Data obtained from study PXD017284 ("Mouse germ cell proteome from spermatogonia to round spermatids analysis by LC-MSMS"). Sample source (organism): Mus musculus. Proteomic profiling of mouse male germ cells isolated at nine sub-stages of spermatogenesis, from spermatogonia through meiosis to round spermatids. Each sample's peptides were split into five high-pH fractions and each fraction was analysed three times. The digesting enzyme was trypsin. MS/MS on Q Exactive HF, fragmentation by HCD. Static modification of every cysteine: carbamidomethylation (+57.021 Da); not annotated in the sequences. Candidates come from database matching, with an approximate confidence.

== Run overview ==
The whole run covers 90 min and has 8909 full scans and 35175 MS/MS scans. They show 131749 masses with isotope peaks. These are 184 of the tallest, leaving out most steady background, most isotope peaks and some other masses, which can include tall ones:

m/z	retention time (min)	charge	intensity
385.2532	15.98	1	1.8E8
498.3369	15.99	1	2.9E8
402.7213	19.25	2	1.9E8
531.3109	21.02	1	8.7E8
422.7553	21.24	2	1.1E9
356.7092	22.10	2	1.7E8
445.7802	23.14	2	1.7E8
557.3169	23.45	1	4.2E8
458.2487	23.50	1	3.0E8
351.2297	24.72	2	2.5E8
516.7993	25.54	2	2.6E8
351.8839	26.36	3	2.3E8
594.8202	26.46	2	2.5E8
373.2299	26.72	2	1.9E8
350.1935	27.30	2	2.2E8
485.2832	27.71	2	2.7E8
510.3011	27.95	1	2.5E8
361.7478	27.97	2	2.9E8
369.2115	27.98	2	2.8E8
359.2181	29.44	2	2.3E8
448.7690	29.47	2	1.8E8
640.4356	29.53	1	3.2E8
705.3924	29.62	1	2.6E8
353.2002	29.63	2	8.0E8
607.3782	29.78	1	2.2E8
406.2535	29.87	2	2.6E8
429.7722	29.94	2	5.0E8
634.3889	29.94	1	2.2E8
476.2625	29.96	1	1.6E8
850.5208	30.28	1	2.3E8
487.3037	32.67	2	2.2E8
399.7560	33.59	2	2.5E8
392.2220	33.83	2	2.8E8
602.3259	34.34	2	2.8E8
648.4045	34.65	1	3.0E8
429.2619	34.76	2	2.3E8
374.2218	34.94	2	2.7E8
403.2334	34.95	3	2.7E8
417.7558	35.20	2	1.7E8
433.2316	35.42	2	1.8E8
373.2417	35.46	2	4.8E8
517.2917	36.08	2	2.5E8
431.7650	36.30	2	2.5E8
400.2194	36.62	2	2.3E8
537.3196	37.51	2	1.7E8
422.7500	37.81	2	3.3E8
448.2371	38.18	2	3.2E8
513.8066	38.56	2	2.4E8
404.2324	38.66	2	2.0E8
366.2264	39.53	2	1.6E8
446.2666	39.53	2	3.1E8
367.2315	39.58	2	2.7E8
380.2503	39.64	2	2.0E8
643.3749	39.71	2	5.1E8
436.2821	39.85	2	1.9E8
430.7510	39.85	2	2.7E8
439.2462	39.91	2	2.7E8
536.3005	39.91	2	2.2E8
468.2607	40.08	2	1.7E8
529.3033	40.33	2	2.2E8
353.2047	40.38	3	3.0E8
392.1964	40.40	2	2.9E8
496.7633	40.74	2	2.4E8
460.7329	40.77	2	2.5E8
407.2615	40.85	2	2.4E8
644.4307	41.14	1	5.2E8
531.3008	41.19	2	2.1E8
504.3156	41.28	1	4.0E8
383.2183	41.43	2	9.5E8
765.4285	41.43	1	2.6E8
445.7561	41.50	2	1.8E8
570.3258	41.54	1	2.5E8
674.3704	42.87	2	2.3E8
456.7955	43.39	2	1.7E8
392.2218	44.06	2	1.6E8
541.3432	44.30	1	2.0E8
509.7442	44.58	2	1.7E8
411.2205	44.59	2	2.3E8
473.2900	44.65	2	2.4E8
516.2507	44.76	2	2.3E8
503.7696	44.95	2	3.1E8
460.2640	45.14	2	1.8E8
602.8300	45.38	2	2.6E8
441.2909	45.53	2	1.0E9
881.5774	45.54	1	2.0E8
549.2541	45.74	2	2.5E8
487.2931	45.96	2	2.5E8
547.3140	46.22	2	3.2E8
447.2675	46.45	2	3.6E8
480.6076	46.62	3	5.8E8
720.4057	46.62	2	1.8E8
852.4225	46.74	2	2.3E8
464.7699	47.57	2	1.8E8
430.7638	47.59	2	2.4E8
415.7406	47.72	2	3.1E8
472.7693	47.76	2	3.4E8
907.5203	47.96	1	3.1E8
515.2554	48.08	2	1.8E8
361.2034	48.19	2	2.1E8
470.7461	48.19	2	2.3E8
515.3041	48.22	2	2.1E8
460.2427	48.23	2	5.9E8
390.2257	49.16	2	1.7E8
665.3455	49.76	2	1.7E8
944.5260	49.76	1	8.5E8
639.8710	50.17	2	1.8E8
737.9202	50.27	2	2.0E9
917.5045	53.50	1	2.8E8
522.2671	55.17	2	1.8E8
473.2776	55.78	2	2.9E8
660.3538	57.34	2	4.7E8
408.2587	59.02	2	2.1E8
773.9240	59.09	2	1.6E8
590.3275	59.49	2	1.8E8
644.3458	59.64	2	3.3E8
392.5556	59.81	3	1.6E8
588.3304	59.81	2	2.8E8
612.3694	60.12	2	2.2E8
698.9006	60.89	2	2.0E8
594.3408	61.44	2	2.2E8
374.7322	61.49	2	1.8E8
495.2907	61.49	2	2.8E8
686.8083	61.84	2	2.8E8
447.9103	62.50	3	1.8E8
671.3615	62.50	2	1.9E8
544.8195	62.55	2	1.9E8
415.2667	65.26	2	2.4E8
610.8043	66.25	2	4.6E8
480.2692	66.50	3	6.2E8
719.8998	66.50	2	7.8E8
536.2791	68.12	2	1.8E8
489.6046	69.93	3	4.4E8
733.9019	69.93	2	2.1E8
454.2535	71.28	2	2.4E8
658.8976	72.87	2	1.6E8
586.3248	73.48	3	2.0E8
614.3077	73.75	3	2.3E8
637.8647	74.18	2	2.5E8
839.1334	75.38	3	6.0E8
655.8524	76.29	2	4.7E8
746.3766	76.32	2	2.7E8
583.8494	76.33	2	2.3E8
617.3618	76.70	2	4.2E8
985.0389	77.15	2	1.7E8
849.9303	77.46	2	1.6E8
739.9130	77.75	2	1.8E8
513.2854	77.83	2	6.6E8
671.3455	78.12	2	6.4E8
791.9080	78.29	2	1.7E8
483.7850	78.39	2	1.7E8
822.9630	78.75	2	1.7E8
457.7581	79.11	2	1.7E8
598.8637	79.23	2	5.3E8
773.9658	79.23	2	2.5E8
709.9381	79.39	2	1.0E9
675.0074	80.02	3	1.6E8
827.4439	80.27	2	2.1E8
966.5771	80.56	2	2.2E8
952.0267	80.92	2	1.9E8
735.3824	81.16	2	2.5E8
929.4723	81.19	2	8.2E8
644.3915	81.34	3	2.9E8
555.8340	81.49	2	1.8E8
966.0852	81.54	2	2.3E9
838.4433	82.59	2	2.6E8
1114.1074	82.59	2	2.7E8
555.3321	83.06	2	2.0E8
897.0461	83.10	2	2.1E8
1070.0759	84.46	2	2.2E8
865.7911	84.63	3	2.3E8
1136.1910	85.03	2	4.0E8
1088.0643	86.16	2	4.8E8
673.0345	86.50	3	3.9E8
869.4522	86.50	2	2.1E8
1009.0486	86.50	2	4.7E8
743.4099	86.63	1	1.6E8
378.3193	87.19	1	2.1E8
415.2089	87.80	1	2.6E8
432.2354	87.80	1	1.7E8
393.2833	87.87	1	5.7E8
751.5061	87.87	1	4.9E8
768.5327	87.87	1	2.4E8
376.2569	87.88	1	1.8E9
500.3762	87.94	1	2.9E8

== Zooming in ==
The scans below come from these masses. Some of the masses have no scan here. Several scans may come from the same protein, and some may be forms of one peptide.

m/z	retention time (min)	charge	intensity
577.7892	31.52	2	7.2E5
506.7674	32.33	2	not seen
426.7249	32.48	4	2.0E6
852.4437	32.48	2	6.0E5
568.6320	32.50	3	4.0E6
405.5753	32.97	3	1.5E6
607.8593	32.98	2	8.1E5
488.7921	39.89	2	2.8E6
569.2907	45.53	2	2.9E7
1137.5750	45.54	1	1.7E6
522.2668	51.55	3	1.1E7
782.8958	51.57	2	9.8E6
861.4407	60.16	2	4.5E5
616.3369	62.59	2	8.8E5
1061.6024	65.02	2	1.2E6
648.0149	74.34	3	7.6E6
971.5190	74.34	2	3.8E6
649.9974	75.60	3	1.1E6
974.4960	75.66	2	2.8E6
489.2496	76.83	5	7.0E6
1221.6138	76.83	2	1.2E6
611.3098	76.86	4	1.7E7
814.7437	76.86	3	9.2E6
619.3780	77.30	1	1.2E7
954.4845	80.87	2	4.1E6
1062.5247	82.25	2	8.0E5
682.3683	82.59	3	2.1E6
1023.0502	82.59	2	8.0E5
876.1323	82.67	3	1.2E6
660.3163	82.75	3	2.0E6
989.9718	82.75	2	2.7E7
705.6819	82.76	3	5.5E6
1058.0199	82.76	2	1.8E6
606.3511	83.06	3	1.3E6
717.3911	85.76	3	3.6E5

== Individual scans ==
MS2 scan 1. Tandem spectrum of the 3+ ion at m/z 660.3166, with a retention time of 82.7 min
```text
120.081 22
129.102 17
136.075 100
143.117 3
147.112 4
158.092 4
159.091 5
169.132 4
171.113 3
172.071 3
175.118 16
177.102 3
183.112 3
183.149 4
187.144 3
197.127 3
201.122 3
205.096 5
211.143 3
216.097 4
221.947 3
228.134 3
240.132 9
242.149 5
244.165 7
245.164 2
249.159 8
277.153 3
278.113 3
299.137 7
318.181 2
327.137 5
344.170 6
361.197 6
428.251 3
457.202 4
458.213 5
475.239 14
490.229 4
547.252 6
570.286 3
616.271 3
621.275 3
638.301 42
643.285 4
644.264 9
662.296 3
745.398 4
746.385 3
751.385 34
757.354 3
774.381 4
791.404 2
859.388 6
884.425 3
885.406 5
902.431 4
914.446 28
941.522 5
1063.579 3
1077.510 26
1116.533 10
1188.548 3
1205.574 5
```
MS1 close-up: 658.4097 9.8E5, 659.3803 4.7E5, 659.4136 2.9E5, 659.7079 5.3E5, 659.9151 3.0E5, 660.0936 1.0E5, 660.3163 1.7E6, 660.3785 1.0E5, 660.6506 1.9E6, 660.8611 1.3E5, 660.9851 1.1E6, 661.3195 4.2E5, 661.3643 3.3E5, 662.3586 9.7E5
Call: FGIGDGNLQYYLYNWR, 99%
Assigned peaks:
| m/z | ion |
|---|---|
| 175.118 | y1 |
| 361.197 | y2 |
| 475.239 | y3 |
| 638.301 | y4 |
| 751.385 | y5 |
| 914.446 | y6 |
| 1077.510 | y7 |
| 1205.574 | y8 |
| 205.096 | b2 |
| 318.181 | b3 |
| 490.229 | b5 |
| 547.252 | b6 |
| 774.381 | b8 |
| 902.431 | b9 |
| 158.092 | y1-NH3 |
| 344.170 | y2-NH3 |
| 458.213 | y3-NH3 |
| 621.275 | y4-NH3 |
| 1188.548 | y8-NH3 |
| 643.285 | b7-H2O |
| 644.264 | b7-NH3 |
| 757.354 | b8-NH3 |
| 884.425 | b9-H2O |
| 885.406 | b9-NH3 |
| 177.102 | a2 |
| 746.385 | a8 |
| 143.117 | internal GI-CO |
| 171.113 | internal GI |
| 172.071 | internal GN |
| 228.134 | internal NL |
| 242.149 | internal LQ |
| 249.159 | internal YL-CO |
| 277.153 | internal YL |
| 278.113 | internal YN |
| 120.081 | imm(F) |
| 136.075 | imm(Y) |
| 159.091 | imm(W) |

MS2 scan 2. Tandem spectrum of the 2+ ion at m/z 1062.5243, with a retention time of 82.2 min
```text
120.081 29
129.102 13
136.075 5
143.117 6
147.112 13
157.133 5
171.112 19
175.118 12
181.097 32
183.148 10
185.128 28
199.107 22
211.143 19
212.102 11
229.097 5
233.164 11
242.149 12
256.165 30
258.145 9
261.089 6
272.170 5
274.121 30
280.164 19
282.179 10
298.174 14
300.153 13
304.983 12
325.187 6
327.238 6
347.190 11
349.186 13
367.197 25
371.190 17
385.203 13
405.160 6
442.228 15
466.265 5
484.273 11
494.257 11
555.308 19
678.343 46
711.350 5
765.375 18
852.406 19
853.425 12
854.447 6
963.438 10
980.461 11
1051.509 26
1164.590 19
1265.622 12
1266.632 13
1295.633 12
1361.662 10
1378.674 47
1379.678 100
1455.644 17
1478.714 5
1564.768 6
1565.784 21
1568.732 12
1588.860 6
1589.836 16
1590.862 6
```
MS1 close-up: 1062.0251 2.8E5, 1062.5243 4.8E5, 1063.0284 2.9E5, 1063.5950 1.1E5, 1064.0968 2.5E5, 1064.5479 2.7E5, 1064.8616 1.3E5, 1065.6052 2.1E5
Call: IAAVEALCMLAQSSPSFAEK as its M+1 isotope, 98%
Assigned peaks:
| m/z | ion |
|---|---|
| 147.112 | y1 |
| 347.190 | y3 |
| 494.257 | y4 |
| 678.343 | y6 |
| 765.375 | y7 |
| 852.406 | y8 |
| 980.461 | y9 |
| 1051.509 | y10 |
| 1164.590 | y11 |
| 1295.633 | y12 |
| 1455.644 | y13 |
| 1568.732 | y14 |
| 185.128 | b2 |
| 256.165 | b3 |
| 484.273 | b5 |
| 555.308 | b6 |
| 129.102 | y1-H2O |
| 258.145 | y2-H2O |
| 963.438 | y9-NH3 |
| 466.265 | b5-H2O |
| 157.133 | a2 |
| 242.149 | internal AAV |
| 300.153 | internal AVE |
| 371.190 | internal AAVE |
| 405.160 | internal LCM |
| 120.081 | imm(F) |

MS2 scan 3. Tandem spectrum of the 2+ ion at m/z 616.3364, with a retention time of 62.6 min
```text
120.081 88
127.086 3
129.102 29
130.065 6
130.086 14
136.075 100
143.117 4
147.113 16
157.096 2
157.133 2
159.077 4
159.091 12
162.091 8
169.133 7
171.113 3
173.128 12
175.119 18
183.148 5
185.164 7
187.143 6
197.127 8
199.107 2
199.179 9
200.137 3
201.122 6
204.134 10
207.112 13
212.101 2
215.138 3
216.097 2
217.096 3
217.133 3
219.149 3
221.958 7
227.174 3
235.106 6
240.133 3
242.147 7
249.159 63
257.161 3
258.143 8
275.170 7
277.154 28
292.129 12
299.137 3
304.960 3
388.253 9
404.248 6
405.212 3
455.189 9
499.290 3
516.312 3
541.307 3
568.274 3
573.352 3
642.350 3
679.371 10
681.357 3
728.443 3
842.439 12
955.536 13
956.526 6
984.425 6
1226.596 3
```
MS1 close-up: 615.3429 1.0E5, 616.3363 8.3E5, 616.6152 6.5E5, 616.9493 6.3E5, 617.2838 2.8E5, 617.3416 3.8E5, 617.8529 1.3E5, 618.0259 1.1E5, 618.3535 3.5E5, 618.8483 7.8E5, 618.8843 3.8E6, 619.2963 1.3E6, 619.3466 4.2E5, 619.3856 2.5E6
Call: YLLYYQLQK, 99%
Assigned peaks:
| m/z | ion |
|---|---|
| 147.113 | y1 |
| 275.170 | y2 |
| 388.253 | y3 |
| 516.312 | y4 |
| 679.371 | y5 |
| 842.439 | y6 |
| 277.154 | b2 |
| 129.102 | y1-H2O |
| 130.086 | y1-NH3 |
| 257.161 | y2-H2O |
| 258.143 | y2-NH3 |
| 499.290 | y4-NH3 |
| 249.159 | a2 |
| 199.179 | internal LL-CO |
| 227.174 | internal LL |
| 242.147 | internal QL |
| 292.129 | internal YQ |
| 405.212 | internal YQL |
| 455.189 | internal YYQ |
| 568.274 | internal LYYQ |
| 136.075 | imm(Y) |

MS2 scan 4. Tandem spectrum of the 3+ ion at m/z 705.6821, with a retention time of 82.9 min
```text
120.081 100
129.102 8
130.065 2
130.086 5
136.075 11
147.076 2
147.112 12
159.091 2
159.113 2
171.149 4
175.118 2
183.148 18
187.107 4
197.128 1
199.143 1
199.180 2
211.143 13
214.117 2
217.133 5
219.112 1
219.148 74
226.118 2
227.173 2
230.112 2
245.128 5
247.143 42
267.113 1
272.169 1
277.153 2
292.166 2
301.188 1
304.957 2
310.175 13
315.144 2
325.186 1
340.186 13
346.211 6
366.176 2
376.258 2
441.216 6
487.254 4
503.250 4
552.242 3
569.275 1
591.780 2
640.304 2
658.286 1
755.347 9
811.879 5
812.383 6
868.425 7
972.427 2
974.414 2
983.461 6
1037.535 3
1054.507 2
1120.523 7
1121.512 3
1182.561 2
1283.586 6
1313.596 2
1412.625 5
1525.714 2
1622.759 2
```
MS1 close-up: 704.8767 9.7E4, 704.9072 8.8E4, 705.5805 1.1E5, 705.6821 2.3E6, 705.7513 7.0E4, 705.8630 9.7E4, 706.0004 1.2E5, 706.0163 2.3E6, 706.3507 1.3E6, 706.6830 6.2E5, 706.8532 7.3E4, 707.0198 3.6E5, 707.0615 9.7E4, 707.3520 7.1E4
Call: FVVFPIEYHDIWQMYK, 99%
Assigned peaks:
| m/z | ion |
|---|---|
| 147.112 | y1 |
| 310.175 | y2 |
| 441.216 | y3 |
| 569.275 | y4 |
| 755.347 | y5 |
| 983.461 | y7 |
| 1120.523 | y8 |
| 1283.586 | y9 |
| 1412.625 | y10 |
| 1525.714 | y11 |
| 1622.759 | y12 |
| 811.879 | y12²⁺ |
| 247.143 | b2 |
| 346.211 | b3 |
| 129.102 | y1-H2O |
| 130.086 | y1-NH3 |
| 292.166 | y2-H2O |
| 147.076 | y2-NH3²⁺ |
| 552.242 | y4-NH3 |
| 219.148 | a2 |
| 171.149 | internal VV-CO |
| 183.148 | internal PI-CO |
| 199.143 | internal VV |
| 211.143 | internal PI |
| 217.133 | internal FP-CO |
| 245.128 | internal FP |
| 315.144 | internal WQ |
| 340.186 | internal PIE |
| 366.176 | internal HDI |
| 487.254 | internal FPIE |
| 503.250 | internal PIEY |
| 640.304 | internal PIEYH |
| 120.081 | imm(F) |
| 136.075 | imm(Y) |
| 159.091 | imm(W) |
| 812.383 | y12²⁺+i |

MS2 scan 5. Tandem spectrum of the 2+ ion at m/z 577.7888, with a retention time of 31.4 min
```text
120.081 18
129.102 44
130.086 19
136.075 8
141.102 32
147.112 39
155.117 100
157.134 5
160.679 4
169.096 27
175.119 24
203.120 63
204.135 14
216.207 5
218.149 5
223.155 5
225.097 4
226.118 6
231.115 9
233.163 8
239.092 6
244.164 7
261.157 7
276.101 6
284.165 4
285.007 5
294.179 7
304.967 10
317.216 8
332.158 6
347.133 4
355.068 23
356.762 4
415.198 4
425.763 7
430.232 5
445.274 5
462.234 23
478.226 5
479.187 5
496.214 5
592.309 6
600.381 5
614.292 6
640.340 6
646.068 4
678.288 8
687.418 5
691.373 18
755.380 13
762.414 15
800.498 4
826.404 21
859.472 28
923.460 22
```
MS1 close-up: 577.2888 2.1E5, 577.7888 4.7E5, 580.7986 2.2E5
Call: VMPAYM(ox)QAVK as its M+1 isotope, 99%
Assigned peaks:
| m/z | ion |
|---|---|
| 147.112 | y1 |
| 317.216 | y3 |
| 445.274 | y4 |
| 592.309 | y5 |
| 826.404 | y7 |
| 923.460 | y8 |
| 462.234 | y8²⁺ |
| 231.115 | b2 |
| 129.102 | y1-H2O |
| 130.086 | y1-NH3 |
| 691.373 | y6-CH4SO |
| 762.414 | y7-CH4SO |
| 430.232 | y8-CH4SO²⁺ |
| 203.120 | a2 |
| 332.158 | internal PAY |
| 678.288 | internal PAYM(ox)QA |
| 136.075 | imm(Y) |

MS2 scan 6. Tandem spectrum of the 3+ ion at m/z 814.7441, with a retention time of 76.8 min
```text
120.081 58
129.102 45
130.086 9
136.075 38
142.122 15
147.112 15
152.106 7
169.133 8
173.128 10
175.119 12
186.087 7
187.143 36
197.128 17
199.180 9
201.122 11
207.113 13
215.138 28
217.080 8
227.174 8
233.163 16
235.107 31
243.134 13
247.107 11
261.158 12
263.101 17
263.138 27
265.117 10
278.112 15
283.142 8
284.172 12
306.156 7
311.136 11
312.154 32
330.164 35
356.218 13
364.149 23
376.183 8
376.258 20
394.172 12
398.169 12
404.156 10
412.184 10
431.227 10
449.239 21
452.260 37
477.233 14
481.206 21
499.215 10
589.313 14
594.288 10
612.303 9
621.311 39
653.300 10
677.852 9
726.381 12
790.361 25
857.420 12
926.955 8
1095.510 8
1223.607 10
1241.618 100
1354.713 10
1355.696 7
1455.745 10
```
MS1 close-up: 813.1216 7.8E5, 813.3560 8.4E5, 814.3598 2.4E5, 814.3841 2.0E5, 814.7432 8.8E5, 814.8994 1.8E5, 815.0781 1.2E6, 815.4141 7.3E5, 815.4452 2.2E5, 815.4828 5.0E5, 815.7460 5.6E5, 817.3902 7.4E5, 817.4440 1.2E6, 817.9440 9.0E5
Call: LTDFLSFYTLPSTVMHHPAHK, 99%
Assigned peaks:
| m/z | ion |
|---|---|
| 147.112 | y1 |
| 284.172 | y2 |
| 452.260 | y4 |
| 589.313 | y5 |
| 726.381 | y6 |
| 857.420 | y7 |
| 1241.618 | y11 |
| 621.311 | y11²⁺ |
| 1354.713 | y12 |
| 677.852 | y12²⁺ |
| 1455.745 | y13 |
| 926.955 | y16²⁺ |
| 215.138 | b2 |
| 330.164 | b3 |
| 477.233 | b4 |
| 129.102 | y1-H2O |
| 130.086 | y1-NH3 |
| 1223.607 | y11-H2O |
| 612.303 | y11-H2O²⁺ |
| 197.128 | b2-H2O |
| 312.154 | b3-H2O |
| 187.143 | a2 |
| 449.239 | a4 |
| 173.128 | internal LS-CO |
| 201.122 | internal LS |
| 207.113 | internal SF-CO |
| 217.080 | internal TD |
| 233.163 | internal FL-CO |
| 235.107 | internal SF |
| 247.107 | internal YT-H2O |
| 261.158 | internal FL |
| 263.101 | internal DF |
| 265.117 | internal YT |
| 283.142 | internal FY-CO |
| 306.156 | internal HPA |
| 311.136 | internal FY |
| 364.149 | internal TDF |
| 376.183 | internal DFL |
| 398.169 | internal SFY |
| 412.184 | internal FYT |
| 499.215 | internal SFYT |
| 120.081 | imm(F) |
| 136.075 | imm(Y) |

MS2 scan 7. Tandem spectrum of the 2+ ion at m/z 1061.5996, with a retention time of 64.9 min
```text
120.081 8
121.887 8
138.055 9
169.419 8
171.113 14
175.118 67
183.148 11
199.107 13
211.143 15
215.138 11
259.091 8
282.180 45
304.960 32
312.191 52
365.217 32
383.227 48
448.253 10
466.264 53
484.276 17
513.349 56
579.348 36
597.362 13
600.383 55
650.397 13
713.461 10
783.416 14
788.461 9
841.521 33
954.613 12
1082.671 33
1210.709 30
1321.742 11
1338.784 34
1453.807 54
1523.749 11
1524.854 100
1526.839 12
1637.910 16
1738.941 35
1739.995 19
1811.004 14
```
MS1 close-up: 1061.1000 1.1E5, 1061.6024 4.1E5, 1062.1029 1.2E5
Call: TPLATIADQQQLQLSPLKR as its M+1 isotope, 99%
Assigned peaks:
| m/z | ion |
|---|---|
| 175.118 | y1 |
| 513.349 | y4 |
| 600.383 | y5 |
| 713.461 | y6 |
| 841.521 | y7 |
| 954.613 | y8 |
| 1082.671 | y9 |
| 1210.709 | y10 |
| 1338.784 | y11 |
| 1453.807 | y12 |
| 1524.854 | y13 |
| 1637.910 | y14 |
| 199.107 | b2 |
| 312.191 | b3 |
| 383.227 | b4 |
| 484.276 | b5 |
| 597.362 | b6 |
| 783.416 | b8 |
| 1321.742 | y11-NH3 |
| 365.217 | b4-H2O |
| 466.264 | b5-H2O |
| 579.348 | b6-H2O |
| 171.113 | a2 |
| 183.148 | internal PL-CO |
| 211.143 | internal PL |
| 215.138 | internal TI |
| 282.180 | internal PLA |

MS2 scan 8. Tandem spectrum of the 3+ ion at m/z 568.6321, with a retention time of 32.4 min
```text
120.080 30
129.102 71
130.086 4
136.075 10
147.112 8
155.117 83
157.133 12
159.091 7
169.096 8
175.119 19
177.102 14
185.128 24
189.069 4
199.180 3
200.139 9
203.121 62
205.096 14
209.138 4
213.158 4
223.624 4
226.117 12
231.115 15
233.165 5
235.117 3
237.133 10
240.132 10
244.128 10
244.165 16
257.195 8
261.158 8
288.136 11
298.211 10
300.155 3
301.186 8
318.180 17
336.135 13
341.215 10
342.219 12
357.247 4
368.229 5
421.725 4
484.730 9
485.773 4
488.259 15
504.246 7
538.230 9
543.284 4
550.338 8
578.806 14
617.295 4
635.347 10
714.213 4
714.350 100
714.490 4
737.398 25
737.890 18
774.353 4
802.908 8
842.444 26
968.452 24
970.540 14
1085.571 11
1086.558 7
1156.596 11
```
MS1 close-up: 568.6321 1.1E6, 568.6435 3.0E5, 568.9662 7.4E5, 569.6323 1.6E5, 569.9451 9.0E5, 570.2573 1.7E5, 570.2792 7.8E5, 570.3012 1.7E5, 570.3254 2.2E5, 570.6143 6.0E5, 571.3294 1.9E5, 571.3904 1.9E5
Call: VMGFLADKKPEQGQR, 99%
Assigned peaks:
| m/z | ion |
|---|---|
| 175.119 | y1 |
| 488.259 | y4 |
| 617.295 | y5 |
| 714.350 | y6 |
| 842.444 | y7 |
| 421.725 | y7²⁺ |
| 970.540 | y8 |
| 485.773 | y8²⁺ |
| 1085.571 | y9 |
| 543.284 | y9²⁺ |
| 1156.596 | y10 |
| 578.806 | y10²⁺ |
| 635.347 | y11²⁺ |
| 737.398 | y13²⁺ |
| 802.908 | y14²⁺ |
| 231.115 | b2 |
| 288.136 | b3 |
| 203.121 | a2 |
| 157.133 | internal LA-CO |
| 177.102 | internal GF-CO |
| 185.128 | internal LA |
| 189.069 | internal MG |
| 205.096 | internal GF |
| 233.165 | internal FL-CO |
| 244.128 | internal DK |
| 257.195 | internal KK |
| 261.158 | internal FL |
| 300.155 | internal LAD |
| 318.180 | internal GFL |
| 336.135 | internal MGF |
| 120.080 | imm(F) |

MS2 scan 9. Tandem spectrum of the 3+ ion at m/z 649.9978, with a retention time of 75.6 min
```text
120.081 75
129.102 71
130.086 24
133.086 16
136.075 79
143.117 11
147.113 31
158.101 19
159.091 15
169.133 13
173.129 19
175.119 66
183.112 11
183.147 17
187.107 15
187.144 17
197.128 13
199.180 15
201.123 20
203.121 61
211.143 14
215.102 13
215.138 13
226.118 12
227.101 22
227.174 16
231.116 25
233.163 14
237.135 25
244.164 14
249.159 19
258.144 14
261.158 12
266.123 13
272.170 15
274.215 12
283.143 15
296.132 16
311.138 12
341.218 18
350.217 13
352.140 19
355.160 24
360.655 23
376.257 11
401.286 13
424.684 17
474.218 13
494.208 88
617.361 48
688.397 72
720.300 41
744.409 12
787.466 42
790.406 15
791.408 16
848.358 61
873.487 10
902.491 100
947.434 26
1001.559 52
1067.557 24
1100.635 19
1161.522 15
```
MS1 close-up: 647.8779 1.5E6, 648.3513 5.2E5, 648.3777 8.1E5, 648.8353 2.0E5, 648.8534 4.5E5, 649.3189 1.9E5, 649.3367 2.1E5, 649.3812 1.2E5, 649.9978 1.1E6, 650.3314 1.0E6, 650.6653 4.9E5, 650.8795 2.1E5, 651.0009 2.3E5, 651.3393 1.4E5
Call: HQNNPEQVVDVASELLR, 99%
Assigned peaks:
| m/z | ion |
|---|---|
| 175.119 | y1 |
| 401.286 | y3 |
| 617.361 | y5 |
| 688.397 | y6 |
| 787.466 | y7 |
| 902.491 | y8 |
| 1001.559 | y9 |
| 1100.635 | y10 |
| 266.123 | b2 |
| 494.208 | b4 |
| 296.132 | b5²⁺ |
| 720.300 | b6 |
| 360.655 | b6²⁺ |
| 848.358 | b7 |
| 424.684 | b7²⁺ |
| 947.434 | b8 |
| 474.218 | b8²⁺ |
| 1161.522 | b10 |
| 352.140 | b6-NH3²⁺ |
| 187.107 | internal VD-CO |
| 199.180 | internal LL-CO |
| 215.102 | internal VD |
| 227.101 | internal PE |
| 227.174 | internal LL |
| 258.144 | internal VAS |
| 355.160 | internal PEQ |

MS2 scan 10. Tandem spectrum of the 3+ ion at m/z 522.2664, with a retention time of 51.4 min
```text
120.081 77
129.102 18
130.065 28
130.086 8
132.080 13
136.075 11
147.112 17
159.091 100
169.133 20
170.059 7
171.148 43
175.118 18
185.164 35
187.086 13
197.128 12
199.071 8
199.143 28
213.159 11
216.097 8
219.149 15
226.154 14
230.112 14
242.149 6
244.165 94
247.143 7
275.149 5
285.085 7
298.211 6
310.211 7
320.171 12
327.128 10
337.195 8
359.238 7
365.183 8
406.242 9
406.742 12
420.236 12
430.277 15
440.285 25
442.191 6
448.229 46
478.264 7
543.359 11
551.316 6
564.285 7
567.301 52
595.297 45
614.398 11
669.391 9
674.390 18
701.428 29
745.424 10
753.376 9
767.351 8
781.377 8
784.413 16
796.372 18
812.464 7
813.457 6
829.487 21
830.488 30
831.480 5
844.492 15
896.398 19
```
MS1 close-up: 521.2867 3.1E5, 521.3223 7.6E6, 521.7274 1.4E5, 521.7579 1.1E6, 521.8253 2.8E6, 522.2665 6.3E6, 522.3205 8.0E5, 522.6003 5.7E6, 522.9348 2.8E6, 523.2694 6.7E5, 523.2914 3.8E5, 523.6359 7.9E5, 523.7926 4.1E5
Call: RYQFWDTQPVPK, 99%
Assigned peaks:
| m/z | ion |
|---|---|
| 147.112 | y1 |
| 244.165 | y2 |
| 440.285 | y4 |
| 669.391 | y6 |
| 784.413 | y7 |
| 320.171 | b2 |
| 448.229 | b3 |
| 595.297 | b4 |
| 781.377 | b5 |
| 896.398 | b6 |
| 129.102 | y1-H2O |
| 130.086 | y1-NH3 |
| 226.154 | y2-H2O |
| 551.316 | y5-NH3 |
| 420.236 | a3 |
| 567.301 | a4 |
| 753.376 | a5 |
| 169.133 | internal PV-CO |
| 197.128 | internal PV |
| 230.112 | internal TQ |
| 442.191 | internal DTQP |
| 120.081 | imm(F) |
| 136.075 | imm(Y) |
| 159.091 | imm(W) |
Probable second peptide in the scan: VLQSALAAIR, charge 2, m/z 521.32; its peaks: y1 175.118, b2 213.159, y3 359.238, y4 430.277, y5 543.359, y6 614.398, y7 701.428, y8 829.487

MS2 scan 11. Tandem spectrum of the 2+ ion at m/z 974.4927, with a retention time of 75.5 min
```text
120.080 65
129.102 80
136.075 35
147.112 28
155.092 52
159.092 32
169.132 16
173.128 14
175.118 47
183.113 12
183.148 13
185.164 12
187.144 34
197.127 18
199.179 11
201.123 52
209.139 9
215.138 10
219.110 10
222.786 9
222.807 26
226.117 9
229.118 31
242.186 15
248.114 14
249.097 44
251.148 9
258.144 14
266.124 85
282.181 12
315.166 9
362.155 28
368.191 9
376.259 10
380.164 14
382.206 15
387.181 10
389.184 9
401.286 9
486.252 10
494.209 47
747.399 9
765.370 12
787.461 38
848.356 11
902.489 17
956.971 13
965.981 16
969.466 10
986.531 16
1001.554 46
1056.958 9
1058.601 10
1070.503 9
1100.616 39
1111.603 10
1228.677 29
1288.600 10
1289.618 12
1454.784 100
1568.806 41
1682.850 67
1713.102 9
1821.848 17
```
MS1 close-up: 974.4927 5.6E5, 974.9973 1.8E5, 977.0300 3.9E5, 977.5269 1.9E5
Same neutral mass as scan 9, at another charge and at about the same time. The peaks in common include that scan's b4, b7, y1, y3, y7, y8, y9 and y10.
Call: HQNNPEQVVDVASELLR, 99%
Assigned peaks:
| m/z | ion |
|---|---|
| 175.118 | y1 |
| 401.286 | y3 |
| 787.461 | y7 |
| 902.489 | y8 |
| 1001.554 | y9 |
| 1100.616 | y10 |
| 1228.677 | y11 |
| 1454.784 | y13 |
| 1568.806 | y14 |
| 1682.850 | y15 |
| 266.124 | b2 |
| 380.164 | b3 |
| 494.209 | b4 |
| 848.356 | b7 |
| 248.114 | b2-H2O |
| 249.097 | b2-NH3 |
| 362.155 | b3-H2O |
| 965.981 | precursor-NH3²⁺ |
| 258.144 | internal VAS |

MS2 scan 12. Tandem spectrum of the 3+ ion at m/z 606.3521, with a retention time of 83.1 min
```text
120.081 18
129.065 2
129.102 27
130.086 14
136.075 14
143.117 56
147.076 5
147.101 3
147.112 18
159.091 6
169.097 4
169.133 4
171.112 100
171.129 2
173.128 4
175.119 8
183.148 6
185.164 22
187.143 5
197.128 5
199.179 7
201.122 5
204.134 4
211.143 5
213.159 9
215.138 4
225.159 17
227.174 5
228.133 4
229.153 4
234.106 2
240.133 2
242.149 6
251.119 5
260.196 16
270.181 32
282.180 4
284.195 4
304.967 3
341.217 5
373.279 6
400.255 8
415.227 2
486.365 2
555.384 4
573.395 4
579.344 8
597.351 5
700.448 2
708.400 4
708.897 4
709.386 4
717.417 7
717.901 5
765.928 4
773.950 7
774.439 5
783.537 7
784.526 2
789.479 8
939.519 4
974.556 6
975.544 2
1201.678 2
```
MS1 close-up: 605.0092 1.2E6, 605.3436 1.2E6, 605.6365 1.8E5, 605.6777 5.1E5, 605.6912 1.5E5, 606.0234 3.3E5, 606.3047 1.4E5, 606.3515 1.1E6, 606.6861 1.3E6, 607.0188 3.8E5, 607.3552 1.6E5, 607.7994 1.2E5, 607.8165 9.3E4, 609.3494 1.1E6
Call: QINKRASGQAFELILK as its M+1 isotope, 75%
Assigned peaks:
| m/z | ion |
|---|---|
| 147.112 | y1 |
| 260.196 | y2 |
| 373.279 | y3 |
| 187.143 | y3²⁺ |
| 486.365 | y4 |
| 242.149 | b2 |
| 129.102 | y1-H2O |
| 130.086 | y1-NH3 |
| 120.081 | imm(F) |

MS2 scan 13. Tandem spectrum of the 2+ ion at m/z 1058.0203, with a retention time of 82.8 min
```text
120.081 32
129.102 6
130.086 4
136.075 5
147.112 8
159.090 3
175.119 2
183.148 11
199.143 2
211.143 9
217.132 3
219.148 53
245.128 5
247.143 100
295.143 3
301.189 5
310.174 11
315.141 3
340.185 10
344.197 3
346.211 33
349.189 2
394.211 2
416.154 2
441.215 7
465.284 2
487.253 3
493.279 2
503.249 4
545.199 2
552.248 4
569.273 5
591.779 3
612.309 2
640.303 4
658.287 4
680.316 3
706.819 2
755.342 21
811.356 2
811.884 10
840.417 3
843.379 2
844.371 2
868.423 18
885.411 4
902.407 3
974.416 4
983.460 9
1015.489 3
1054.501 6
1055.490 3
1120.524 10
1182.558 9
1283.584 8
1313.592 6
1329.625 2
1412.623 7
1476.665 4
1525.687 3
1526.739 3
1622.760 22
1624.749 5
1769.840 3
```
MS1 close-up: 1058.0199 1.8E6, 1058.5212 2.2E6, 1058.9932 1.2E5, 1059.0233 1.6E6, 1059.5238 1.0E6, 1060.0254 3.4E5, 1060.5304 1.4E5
Same neutral mass as scan 4, in a different charge state and at about the same time. Shared peaks include that scan's y3, y4, y7, y8, y9, y10, y12 and y12²⁺.
Call: FVVFPIEYHDIWQMYK, 99%
Assigned peaks:
| m/z | ion |
|---|---|
| 147.112 | y1 |
| 310.174 | y2 |
| 441.215 | y3 |
| 569.273 | y4 |
| 983.460 | y7 |
| 1120.524 | y8 |
| 1283.584 | y9 |
| 1412.623 | y10 |
| 706.819 | y10²⁺ |
| 1622.760 | y12 |
| 811.884 | y12²⁺ |
| 1769.840 | y13 |
| 885.411 | y13²⁺ |
| 247.143 | b2 |
| 346.211 | b3 |
| 493.279 | b4 |
| 129.102 | y1-H2O |
| 130.086 | y1-NH3 |
| 552.248 | y4-NH3 |
| 219.148 | a2 |
| 465.284 | a4 |
| 183.148 | internal PI-CO |
| 199.143 | internal VV |
| 211.143 | internal PI |
| 217.132 | internal FP-CO |
| 245.128 | internal FP |
| 315.141 | internal WQ |
| 340.185 | internal PIE |
| 344.197 | internal VFP |
| 416.154 | internal YHD |
| 487.253 | internal FPIE |
| 503.249 | internal PIEY |
| 545.199 | internal EYHD |
| 640.303 | internal PIEYH |
| 120.081 | imm(F) |
| 136.075 | imm(Y) |
| 159.090 | imm(W) |

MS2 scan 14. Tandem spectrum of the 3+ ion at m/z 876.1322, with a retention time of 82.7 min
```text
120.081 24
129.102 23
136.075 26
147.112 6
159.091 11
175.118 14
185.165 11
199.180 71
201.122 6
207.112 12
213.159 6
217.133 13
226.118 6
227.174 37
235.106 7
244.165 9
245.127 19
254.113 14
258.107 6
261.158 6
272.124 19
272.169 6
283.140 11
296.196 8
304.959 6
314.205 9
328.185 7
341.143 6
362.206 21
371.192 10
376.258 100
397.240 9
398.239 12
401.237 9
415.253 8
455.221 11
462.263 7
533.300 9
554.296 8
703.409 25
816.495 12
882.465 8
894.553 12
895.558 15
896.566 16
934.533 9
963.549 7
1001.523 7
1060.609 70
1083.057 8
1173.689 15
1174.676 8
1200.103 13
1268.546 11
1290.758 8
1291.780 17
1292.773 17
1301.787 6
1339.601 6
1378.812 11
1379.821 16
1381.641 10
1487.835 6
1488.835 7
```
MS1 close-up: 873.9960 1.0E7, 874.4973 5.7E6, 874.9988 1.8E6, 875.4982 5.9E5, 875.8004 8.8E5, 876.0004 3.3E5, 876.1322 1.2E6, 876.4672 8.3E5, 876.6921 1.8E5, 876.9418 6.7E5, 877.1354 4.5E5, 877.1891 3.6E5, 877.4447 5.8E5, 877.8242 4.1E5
Call: LLSFYEQQEGEKLPFLGLALSSR as its M+1 isotope, 99%
Assigned peaks:
| m/z | ion |
|---|---|
| 175.118 | y1 |
| 462.263 | y4 |
| 533.300 | y5 |
| 703.409 | y7 |
| 816.495 | y8 |
| 963.549 | y9 |
| 1060.609 | y10 |
| 1173.689 | y11 |
| 1301.787 | y12 |
| 1487.835 | y14 |
| 1001.523 | y18²⁺ |
| 1083.057 | y19²⁺ |
| 1200.103 | y21²⁺ |
| 227.174 | b2 |
| 314.205 | b3 |
| 245.127 | y2-NH3 |
| 296.196 | b3-H2O |
| 199.180 | a2 |
| 201.122 | internal LS |
| 207.112 | internal SF-CO |
| 235.106 | internal SF |
| 258.107 | internal EQ |
| 261.158 | internal FL |
| 120.081 | imm(F) |
| 136.075 | imm(Y) |
| 1488.835 | y14+i |

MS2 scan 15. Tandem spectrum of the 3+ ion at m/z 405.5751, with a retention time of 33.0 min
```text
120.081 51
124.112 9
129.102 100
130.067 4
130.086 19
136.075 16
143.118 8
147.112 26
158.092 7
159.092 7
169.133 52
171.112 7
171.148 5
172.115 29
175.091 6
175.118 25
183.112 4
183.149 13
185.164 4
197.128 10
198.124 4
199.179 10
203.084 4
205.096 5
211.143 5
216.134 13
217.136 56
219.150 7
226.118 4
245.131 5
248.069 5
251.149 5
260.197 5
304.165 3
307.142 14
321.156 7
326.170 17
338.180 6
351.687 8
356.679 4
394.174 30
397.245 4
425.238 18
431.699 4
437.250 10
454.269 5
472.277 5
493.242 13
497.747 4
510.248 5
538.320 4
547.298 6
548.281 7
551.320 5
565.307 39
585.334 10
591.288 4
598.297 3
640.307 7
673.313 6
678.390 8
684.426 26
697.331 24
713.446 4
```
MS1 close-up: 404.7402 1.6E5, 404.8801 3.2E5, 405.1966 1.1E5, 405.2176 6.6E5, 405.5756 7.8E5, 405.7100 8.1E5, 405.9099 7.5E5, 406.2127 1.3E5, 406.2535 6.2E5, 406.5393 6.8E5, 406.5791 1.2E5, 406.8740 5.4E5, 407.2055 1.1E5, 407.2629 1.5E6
Call: LMASKPVEVIK, 99%
Assigned peaks:
| m/z | ion |
|---|---|
| 147.112 | y1 |
| 260.197 | y2 |
| 684.426 | y6 |
| 551.320 | y10²⁺ |
| 245.131 | b2 |
| 129.102 | y1-H2O |
| 130.086 | y1-NH3 |
| 217.136 | a2 |
Probable second peptide in the scan: LGFVSCK, charge 2, m/z 405.71; its peaks: b2 171.112, y2 307.142, y3 394.174, y4 493.242, y5 640.307, y6 697.331

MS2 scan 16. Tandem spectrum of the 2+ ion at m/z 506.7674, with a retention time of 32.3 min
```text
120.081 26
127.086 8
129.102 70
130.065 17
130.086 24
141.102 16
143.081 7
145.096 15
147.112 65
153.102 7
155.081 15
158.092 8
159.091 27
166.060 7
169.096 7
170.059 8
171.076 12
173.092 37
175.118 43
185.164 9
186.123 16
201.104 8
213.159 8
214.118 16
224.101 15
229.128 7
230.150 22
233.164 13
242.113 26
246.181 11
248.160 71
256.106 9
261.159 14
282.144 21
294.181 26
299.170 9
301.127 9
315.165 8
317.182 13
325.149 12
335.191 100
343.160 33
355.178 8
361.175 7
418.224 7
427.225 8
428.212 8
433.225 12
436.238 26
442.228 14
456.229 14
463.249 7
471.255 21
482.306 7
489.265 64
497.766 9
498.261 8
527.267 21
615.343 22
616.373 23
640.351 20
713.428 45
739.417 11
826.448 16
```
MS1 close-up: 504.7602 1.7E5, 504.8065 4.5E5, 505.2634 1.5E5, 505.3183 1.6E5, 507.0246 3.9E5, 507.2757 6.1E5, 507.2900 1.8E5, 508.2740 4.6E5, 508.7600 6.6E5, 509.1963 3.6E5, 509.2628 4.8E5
Call: WSVLAGHSR, 99%
Assigned peaks:
| m/z | ion |
|---|---|
| 175.118 | y1 |
| 456.229 | y4 |
| 527.267 | y5 |
| 640.351 | y6 |
| 739.417 | y7 |
| 826.448 | y8 |
| 158.092 | y1-NH3 |
| 256.106 | b2-H2O |
| 355.178 | b3-H2O |
| 497.766 | precursor-H2O²⁺ |
| 159.091 | imm(W) |

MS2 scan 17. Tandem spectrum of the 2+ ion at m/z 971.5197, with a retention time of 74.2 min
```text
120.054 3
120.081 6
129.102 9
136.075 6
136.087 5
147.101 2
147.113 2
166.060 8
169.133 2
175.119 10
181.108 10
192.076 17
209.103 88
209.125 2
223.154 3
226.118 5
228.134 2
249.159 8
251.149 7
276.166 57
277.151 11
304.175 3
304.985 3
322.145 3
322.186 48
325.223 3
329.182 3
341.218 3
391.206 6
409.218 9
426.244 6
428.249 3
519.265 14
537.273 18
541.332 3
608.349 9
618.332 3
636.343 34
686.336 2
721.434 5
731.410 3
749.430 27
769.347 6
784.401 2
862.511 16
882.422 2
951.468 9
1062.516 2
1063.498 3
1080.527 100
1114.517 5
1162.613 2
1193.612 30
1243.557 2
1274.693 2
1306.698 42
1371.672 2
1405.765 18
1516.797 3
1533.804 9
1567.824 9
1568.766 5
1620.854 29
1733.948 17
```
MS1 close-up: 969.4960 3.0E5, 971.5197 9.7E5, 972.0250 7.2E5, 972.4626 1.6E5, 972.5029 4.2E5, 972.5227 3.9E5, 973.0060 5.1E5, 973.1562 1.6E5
Call: AHLSQVLLPTLGFSSDTR, 99%
Assigned peaks:
| m/z | ion |
|---|---|
| 175.119 | y1 |
| 276.166 | y2 |
| 769.347 | y7 |
| 882.422 | y8 |
| 1080.527 | y10 |
| 1193.612 | y11 |
| 1306.698 | y12 |
| 1405.765 | y13 |
| 1620.854 | y15 |
| 1733.948 | y16 |
| 209.103 | b2 |
| 322.186 | b3 |
| 409.218 | b4 |
| 537.273 | b5 |
| 636.343 | b6 |
| 749.430 | b7 |
| 862.511 | b8 |
| 1062.516 | y10-H2O |
| 1063.498 | y10-NH3 |
| 1516.797 | y14-NH3 |
| 304.175 | b3-H2O |
| 391.206 | b4-H2O |
| 519.265 | b5-H2O |
| 618.332 | b6-H2O |
| 731.410 | b7-H2O |
| 181.108 | a2 |
| 608.349 | a6 |
| 721.434 | a7 |
| 223.154 | internal HL-CO |
| 228.134 | internal QV |
| 251.149 | internal HL |
| 329.182 | internal LSQ |
| 341.218 | internal QVL |
| 428.249 | internal LSQV |
| 120.081 | imm(F) |

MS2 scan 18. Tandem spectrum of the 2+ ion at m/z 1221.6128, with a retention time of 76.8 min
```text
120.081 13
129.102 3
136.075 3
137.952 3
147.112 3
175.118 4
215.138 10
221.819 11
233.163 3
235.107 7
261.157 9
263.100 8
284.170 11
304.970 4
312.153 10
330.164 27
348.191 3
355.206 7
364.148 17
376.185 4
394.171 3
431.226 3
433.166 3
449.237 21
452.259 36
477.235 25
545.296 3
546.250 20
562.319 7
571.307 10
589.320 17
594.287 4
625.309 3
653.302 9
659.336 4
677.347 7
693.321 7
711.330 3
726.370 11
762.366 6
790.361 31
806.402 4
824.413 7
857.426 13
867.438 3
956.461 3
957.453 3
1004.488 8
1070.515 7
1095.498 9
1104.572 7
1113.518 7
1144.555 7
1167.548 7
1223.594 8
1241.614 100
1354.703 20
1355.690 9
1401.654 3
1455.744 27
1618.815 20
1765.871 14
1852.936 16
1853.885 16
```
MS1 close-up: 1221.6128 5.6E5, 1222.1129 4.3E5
The same neutral mass as scan 6, at another charge and at about the same time. Recurring here: that scan's y2, y4, y5, y6, y7, y11, y12 and y13.
Call: LTDFLSFYTLPSTVMHHPAHK, 99%
Assigned peaks:
| m/z | ion |
|---|---|
| 147.112 | y1 |
| 284.170 | y2 |
| 355.206 | y3 |
| 452.259 | y4 |
| 589.320 | y5 |
| 726.370 | y6 |
| 857.426 | y7 |
| 1144.555 | y10 |
| 1241.614 | y11 |
| 1354.703 | y12 |
| 1455.744 | y13 |
| 1618.815 | y14 |
| 1765.871 | y15 |
| 215.138 | b2 |
| 330.164 | b3 |
| 477.235 | b4 |
| 677.347 | b6 |
| 824.413 | b7 |
| 1853.885 | b16 |
| 129.102 | y1-H2O |
| 1223.594 | y11-H2O |
| 312.153 | b3-H2O |
| 659.336 | b6-H2O |
| 806.402 | b7-H2O |
| 1070.515 | b9-H2O |
| 449.237 | a4 |
| 233.163 | internal FL-CO |
| 235.107 | internal SF |
| 261.157 | internal FL |
| 263.100 | internal DF |
| 348.191 | internal FLS |
| 364.148 | internal TDF |
| 376.185 | internal DFL |
| 653.302 | internal PSTVMH |
| 120.081 | imm(F) |
| 136.075 | imm(Y) |

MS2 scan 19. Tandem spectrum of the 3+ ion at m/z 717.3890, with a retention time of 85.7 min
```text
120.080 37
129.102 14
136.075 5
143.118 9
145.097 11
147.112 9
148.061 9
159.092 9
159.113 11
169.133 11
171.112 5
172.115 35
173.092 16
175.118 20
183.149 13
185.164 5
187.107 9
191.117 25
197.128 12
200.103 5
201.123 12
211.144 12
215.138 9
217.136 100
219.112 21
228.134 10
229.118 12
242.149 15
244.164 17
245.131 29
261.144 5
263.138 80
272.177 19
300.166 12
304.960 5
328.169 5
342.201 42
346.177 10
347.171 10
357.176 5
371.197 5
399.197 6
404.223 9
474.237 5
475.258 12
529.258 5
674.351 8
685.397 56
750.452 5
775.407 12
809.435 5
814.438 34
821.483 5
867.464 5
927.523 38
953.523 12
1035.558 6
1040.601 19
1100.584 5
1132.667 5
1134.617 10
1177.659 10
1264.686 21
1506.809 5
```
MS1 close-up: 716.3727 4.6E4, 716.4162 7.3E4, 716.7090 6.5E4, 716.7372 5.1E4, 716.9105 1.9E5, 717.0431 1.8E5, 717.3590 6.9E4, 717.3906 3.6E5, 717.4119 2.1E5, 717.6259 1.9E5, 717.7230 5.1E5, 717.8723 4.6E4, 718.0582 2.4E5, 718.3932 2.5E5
Call: MLTAVQEISHLIEPLASAAR, 99%
Assigned peaks:
| m/z | ion |
|---|---|
| 175.118 | y1 |
| 404.223 | y4 |
| 475.258 | y5 |
| 685.397 | y7 |
| 814.438 | y8 |
| 927.523 | y9 |
| 1040.601 | y10 |
| 1177.659 | y11 |
| 1264.686 | y12 |
| 1506.809 | y14 |
| 867.464 | y16²⁺ |
| 953.523 | y18²⁺ |
| 245.131 | b2 |
| 346.177 | b3 |
| 300.166 | y3-NH3 |
| 809.435 | y15-NH3²⁺ |
| 328.169 | b3-H2O |
| 399.197 | b4-H2O |
| 217.136 | a2 |
| 143.118 | internal AV-CO |
| 145.097 | internal TA-CO |
| 171.112 | internal AV |
| 173.092 | internal TA |
| 183.149 | internal PL-CO |
| 197.128 | internal LT-H2O |
| 201.123 | internal IS |
| 211.144 | internal PL |
| 215.138 | internal LT |
| 228.134 | internal VQ |
| 357.176 | internal VQE |

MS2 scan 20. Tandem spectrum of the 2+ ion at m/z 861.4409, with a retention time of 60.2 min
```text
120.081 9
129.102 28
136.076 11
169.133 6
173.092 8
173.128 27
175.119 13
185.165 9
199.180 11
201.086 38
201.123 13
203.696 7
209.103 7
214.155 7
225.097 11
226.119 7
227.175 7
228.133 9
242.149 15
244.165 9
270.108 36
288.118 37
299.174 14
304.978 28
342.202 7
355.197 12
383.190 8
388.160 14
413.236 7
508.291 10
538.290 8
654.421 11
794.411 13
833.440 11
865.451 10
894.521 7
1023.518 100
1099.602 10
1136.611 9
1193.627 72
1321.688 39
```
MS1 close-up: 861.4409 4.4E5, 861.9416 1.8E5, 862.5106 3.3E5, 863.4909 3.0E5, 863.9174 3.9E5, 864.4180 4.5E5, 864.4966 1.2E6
Call: AESIQGLGTASAQFVSR, 99%
Assigned peaks:
| m/z | ion |
|---|---|
| 175.119 | y1 |
| 508.291 | y4 |
| 794.411 | y7 |
| 865.451 | y8 |
| 1023.518 | y10 |
| 1136.611 | y11 |
| 1193.627 | y12 |
| 1321.688 | y13 |
| 201.086 | b2 |
| 288.118 | b3 |
| 270.108 | b3-H2O |
| 383.190 | b4-H2O |
| 173.092 | a2 |
| 173.128 | internal SI-CO |
| 201.123 | internal SI |
| 214.155 | internal IQ-CO |
| 228.133 | internal GLG |
| 242.149 | internal IQ |
| 299.174 | internal IQG |
| 120.081 | imm(F) |

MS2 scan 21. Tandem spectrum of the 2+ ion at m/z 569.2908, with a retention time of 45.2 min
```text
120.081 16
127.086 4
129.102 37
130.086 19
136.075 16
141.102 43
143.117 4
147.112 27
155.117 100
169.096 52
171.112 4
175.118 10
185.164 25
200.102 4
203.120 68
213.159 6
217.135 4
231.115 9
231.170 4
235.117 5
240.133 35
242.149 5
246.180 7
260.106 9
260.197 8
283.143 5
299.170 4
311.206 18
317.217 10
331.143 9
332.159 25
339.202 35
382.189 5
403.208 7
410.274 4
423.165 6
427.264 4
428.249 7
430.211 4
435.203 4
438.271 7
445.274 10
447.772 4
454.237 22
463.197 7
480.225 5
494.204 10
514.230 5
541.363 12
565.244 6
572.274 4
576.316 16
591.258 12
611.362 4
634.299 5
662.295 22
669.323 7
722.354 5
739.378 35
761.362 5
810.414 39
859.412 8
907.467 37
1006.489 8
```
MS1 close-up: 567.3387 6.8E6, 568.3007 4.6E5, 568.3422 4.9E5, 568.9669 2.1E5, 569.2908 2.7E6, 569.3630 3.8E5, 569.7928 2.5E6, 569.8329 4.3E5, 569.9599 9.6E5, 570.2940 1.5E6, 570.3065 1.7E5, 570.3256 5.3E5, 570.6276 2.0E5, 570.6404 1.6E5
Call: VMPAYMQAVK, 99%
Assigned peaks:
| m/z | ion |
|---|---|
| 147.112 | y1 |
| 246.180 | y2 |
| 317.217 | y3 |
| 445.274 | y4 |
| 576.316 | y5 |
| 739.378 | y6 |
| 810.414 | y7 |
| 907.467 | y8 |
| 454.237 | y8²⁺ |
| 231.115 | b2 |
| 129.102 | y1-H2O |
| 130.086 | y1-NH3 |
| 427.264 | y4-H2O |
| 428.249 | y4-NH3 |
| 722.354 | y6-NH3 |
| 203.120 | a2 |
| 299.170 | internal QAV |
| 331.143 | internal MQA |
| 332.159 | internal PAY |
| 423.165 | internal YMQ |
| 430.211 | internal MQAV |
| 463.197 | internal MPAY |
| 494.204 | internal AYMQ |
| 591.258 | internal PAYMQ |
| 662.295 | internal PAYMQA |
| 136.075 | imm(Y) |

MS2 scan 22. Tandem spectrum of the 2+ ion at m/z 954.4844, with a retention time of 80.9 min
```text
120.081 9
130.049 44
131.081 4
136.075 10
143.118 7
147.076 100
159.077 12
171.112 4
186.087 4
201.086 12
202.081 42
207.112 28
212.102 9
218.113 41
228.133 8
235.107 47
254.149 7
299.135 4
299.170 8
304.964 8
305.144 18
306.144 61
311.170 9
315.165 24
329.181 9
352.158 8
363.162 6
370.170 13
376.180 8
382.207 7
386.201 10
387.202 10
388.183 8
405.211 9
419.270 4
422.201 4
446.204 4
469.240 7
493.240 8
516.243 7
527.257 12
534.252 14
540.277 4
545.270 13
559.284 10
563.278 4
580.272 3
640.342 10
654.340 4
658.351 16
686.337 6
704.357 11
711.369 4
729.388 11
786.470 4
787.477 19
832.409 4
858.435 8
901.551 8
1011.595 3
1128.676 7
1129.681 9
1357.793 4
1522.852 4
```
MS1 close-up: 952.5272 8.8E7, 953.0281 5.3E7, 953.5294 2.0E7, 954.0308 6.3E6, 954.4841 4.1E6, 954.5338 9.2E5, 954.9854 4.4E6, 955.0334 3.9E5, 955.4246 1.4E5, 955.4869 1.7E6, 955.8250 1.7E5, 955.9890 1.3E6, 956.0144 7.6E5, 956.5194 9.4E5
Call: SFAVGTLAESIQGLGTASAQ, 99%
Assigned peaks:
| m/z | ion |
|---|---|
| 147.076 | y1 |
| 218.113 | y2 |
| 305.144 | y3 |
| 376.180 | y4 |
| 534.252 | y6 |
| 704.357 | y8 |
| 832.409 | y9 |
| 235.107 | b2 |
| 306.144 | b3 |
| 405.211 | b4 |
| 563.278 | b6 |
| 130.049 | y1-NH3 |
| 201.086 | y2-NH3 |
| 516.243 | y6-H2O |
| 686.337 | y8-H2O |
| 387.202 | b4-H2O |
| 545.270 | b6-H2O |
| 658.351 | b7-H2O |
| 729.388 | b8-H2O |
| 858.435 | b9-H2O |
| 207.112 | a2 |
| 131.081 | internal GT-CO |
| 143.118 | internal AV-CO |
| 159.077 | internal GT |
| 171.112 | internal AV |
| 186.087 | internal QG |
| 228.133 | internal AVG |
| 299.170 | internal IQG |
| 311.170 | internal SIQ-H2O |
| 329.181 | internal SIQ |
| 386.201 | internal SIQG |
| 120.081 | imm(F) |

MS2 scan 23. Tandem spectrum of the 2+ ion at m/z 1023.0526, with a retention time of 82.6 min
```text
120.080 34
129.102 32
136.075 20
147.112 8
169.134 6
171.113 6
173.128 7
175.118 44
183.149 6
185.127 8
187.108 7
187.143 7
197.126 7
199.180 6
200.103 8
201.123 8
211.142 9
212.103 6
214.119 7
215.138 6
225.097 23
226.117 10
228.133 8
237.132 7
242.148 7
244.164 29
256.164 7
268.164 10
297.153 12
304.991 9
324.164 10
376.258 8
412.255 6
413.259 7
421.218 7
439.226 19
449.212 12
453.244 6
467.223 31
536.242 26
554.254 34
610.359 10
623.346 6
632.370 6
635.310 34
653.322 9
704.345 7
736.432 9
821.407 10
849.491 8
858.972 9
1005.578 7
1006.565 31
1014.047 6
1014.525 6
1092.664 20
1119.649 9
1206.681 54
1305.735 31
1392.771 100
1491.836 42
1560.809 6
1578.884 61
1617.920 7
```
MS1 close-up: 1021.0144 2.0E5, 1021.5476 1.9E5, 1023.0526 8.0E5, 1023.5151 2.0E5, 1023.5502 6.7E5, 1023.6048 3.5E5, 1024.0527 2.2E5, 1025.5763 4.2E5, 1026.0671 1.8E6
Call: ETVHSVSVSLAQLSATIFR, 90%
Assigned peaks:
| m/z | ion |
|---|---|
| 175.118 | y1 |
| 1006.565 | y9 |
| 1119.649 | y10 |
| 1206.681 | y11 |
| 1305.735 | y12 |
| 1392.771 | y13 |
| 1491.836 | y14 |
| 1578.884 | y15 |
| 467.223 | b4 |
| 554.254 | b5 |
| 653.322 | b6 |
| 449.212 | b4-H2O |
| 536.242 | b5-H2O |
| 635.310 | b6-H2O |
| 821.407 | b8-H2O |
| 439.226 | a4 |
| 1014.047 | precursor-H2O²⁺ |
| 1014.525 | precursor-NH3²⁺ |
| 173.128 | internal TV-CO |
| 185.127 | internal LA |
| 187.108 | internal SV |
| 187.143 | internal TI-CO |
| 197.126 | internal TI-H2O |
| 200.103 | internal AQ |
| 201.123 | internal TV |
| 215.138 | internal TI |
| 225.097 | internal HS |
| 237.132 | internal VH |
| 242.148 | internal QL |
| 324.164 | internal VHS |
| 120.080 | imm(F) |

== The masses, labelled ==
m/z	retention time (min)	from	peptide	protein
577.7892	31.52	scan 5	VMPAYM(ox)QAVK as its M+1 isotope	Ipo4
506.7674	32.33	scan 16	WSVLAGHSR	Tln1
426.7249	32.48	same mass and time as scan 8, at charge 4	VMGFLADKKPEQGQR	Cpsf3
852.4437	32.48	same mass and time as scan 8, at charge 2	VMGFLADKKPEQGQR	Cpsf3
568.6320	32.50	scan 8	VMGFLADKKPEQGQR	Cpsf3
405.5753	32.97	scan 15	LMASKPVEVIK	Ints4
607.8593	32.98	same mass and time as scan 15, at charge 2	LMASKPVEVIK	Ints4
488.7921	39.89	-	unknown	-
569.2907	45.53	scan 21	VMPAYMQAVK	Ipo4
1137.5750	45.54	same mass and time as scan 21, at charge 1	VMPAYMQAVK	Ipo4
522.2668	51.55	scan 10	RYQFWDTQPVPK	Nmt2
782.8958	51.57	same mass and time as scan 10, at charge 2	RYQFWDTQPVPK	Nmt2
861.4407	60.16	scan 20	AESIQGLGTASAQFVSR	Ipo4
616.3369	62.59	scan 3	YLLYYQLQK	Cpsf3
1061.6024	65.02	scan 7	TPLATIADQQQLQLSPLKR as its M+1 isotope	Rrm2
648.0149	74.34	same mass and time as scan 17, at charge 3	AHLSQVLLPTLGFSSDTR	Fbxo7
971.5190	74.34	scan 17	AHLSQVLLPTLGFSSDTR	Fbxo7
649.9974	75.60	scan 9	HQNNPEQVVDVASELLR	Ipo4
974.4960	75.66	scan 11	HQNNPEQVVDVASELLR	Ipo4
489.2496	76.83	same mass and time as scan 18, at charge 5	LTDFLSFYTLPSTVMHHPAHK	Nmt2
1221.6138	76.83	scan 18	LTDFLSFYTLPSTVMHHPAHK	Nmt2
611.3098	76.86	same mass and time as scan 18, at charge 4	LTDFLSFYTLPSTVMHHPAHK	Nmt2
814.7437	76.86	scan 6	LTDFLSFYTLPSTVMHHPAHK	Nmt2
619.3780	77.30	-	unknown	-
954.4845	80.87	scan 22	SFAVGTLAESIQGLGTASAQ	Ipo4
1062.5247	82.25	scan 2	IAAVEALCMLAQSSPSFAEK as its M+1 isotope	Ints4
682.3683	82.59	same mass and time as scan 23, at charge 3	ETVHSVSVSLAQLSATIFR	Ipo4
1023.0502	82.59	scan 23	ETVHSVSVSLAQLSATIFR	Ipo4
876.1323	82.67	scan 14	LLSFYEQQEGEKLPFLGLALSSR as its M+1 isotope	Ercc2
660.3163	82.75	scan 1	FGIGDGNLQYYLYNWR	Nmt2
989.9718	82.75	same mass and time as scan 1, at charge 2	FGIGDGNLQYYLYNWR	Nmt2
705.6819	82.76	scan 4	FVVFPIEYHDIWQMYK	Rrm2
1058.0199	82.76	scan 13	FVVFPIEYHDIWQMYK	Rrm2
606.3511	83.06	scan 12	QINKRASGQAFELILK as its M+1 isotope (uncertain)	-
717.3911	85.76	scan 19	MLTAVQEISHLIEPLASAAR	Tln1

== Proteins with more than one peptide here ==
- Scans 1, 6, 10 and 18: 3 peptides of Glycylpeptide N-tetradecanoyltransferase 2 (Nmt2, O70311). These scans cover residues 149-160, 427-447 and 500-515 of its 529 residues.
- Scans 2 and 15: 2 peptides of Integrator complex subunit 4 (Ints4, Q8CIM8). These scans cover residues 393-412 and 788-798 of its 964 residues.
- Scans 3 and 8: 2 peptides of Cleavage and polyadenylation specificity factor subunit 3 (Cpsf3, Q9QXK7). These scans cover residues 466-480 and 524-532 of its 684 residues.
- Scans 4, 7 and 13: 2 peptides of Ribonucleoside-diphosphate reductase subunit M2 (Rrm2, P11157). These scans cover residues 6-24 and 81-96 of its 390 residues.
- Scans 5, 9, 11, 20, 21, 22 and 23: 5 peptides of Importin-4 (Ipo4, Q8VI75). These scans cover residues 91-109, 753-762, 877-900 and 1010-1026 of its 1082 residues.
- Scans 16 and 19: 2 peptides of Talin-1 (Tln1, P26039). These scans cover residues 1630-1638 and 1702-1721 of its 2541 residues.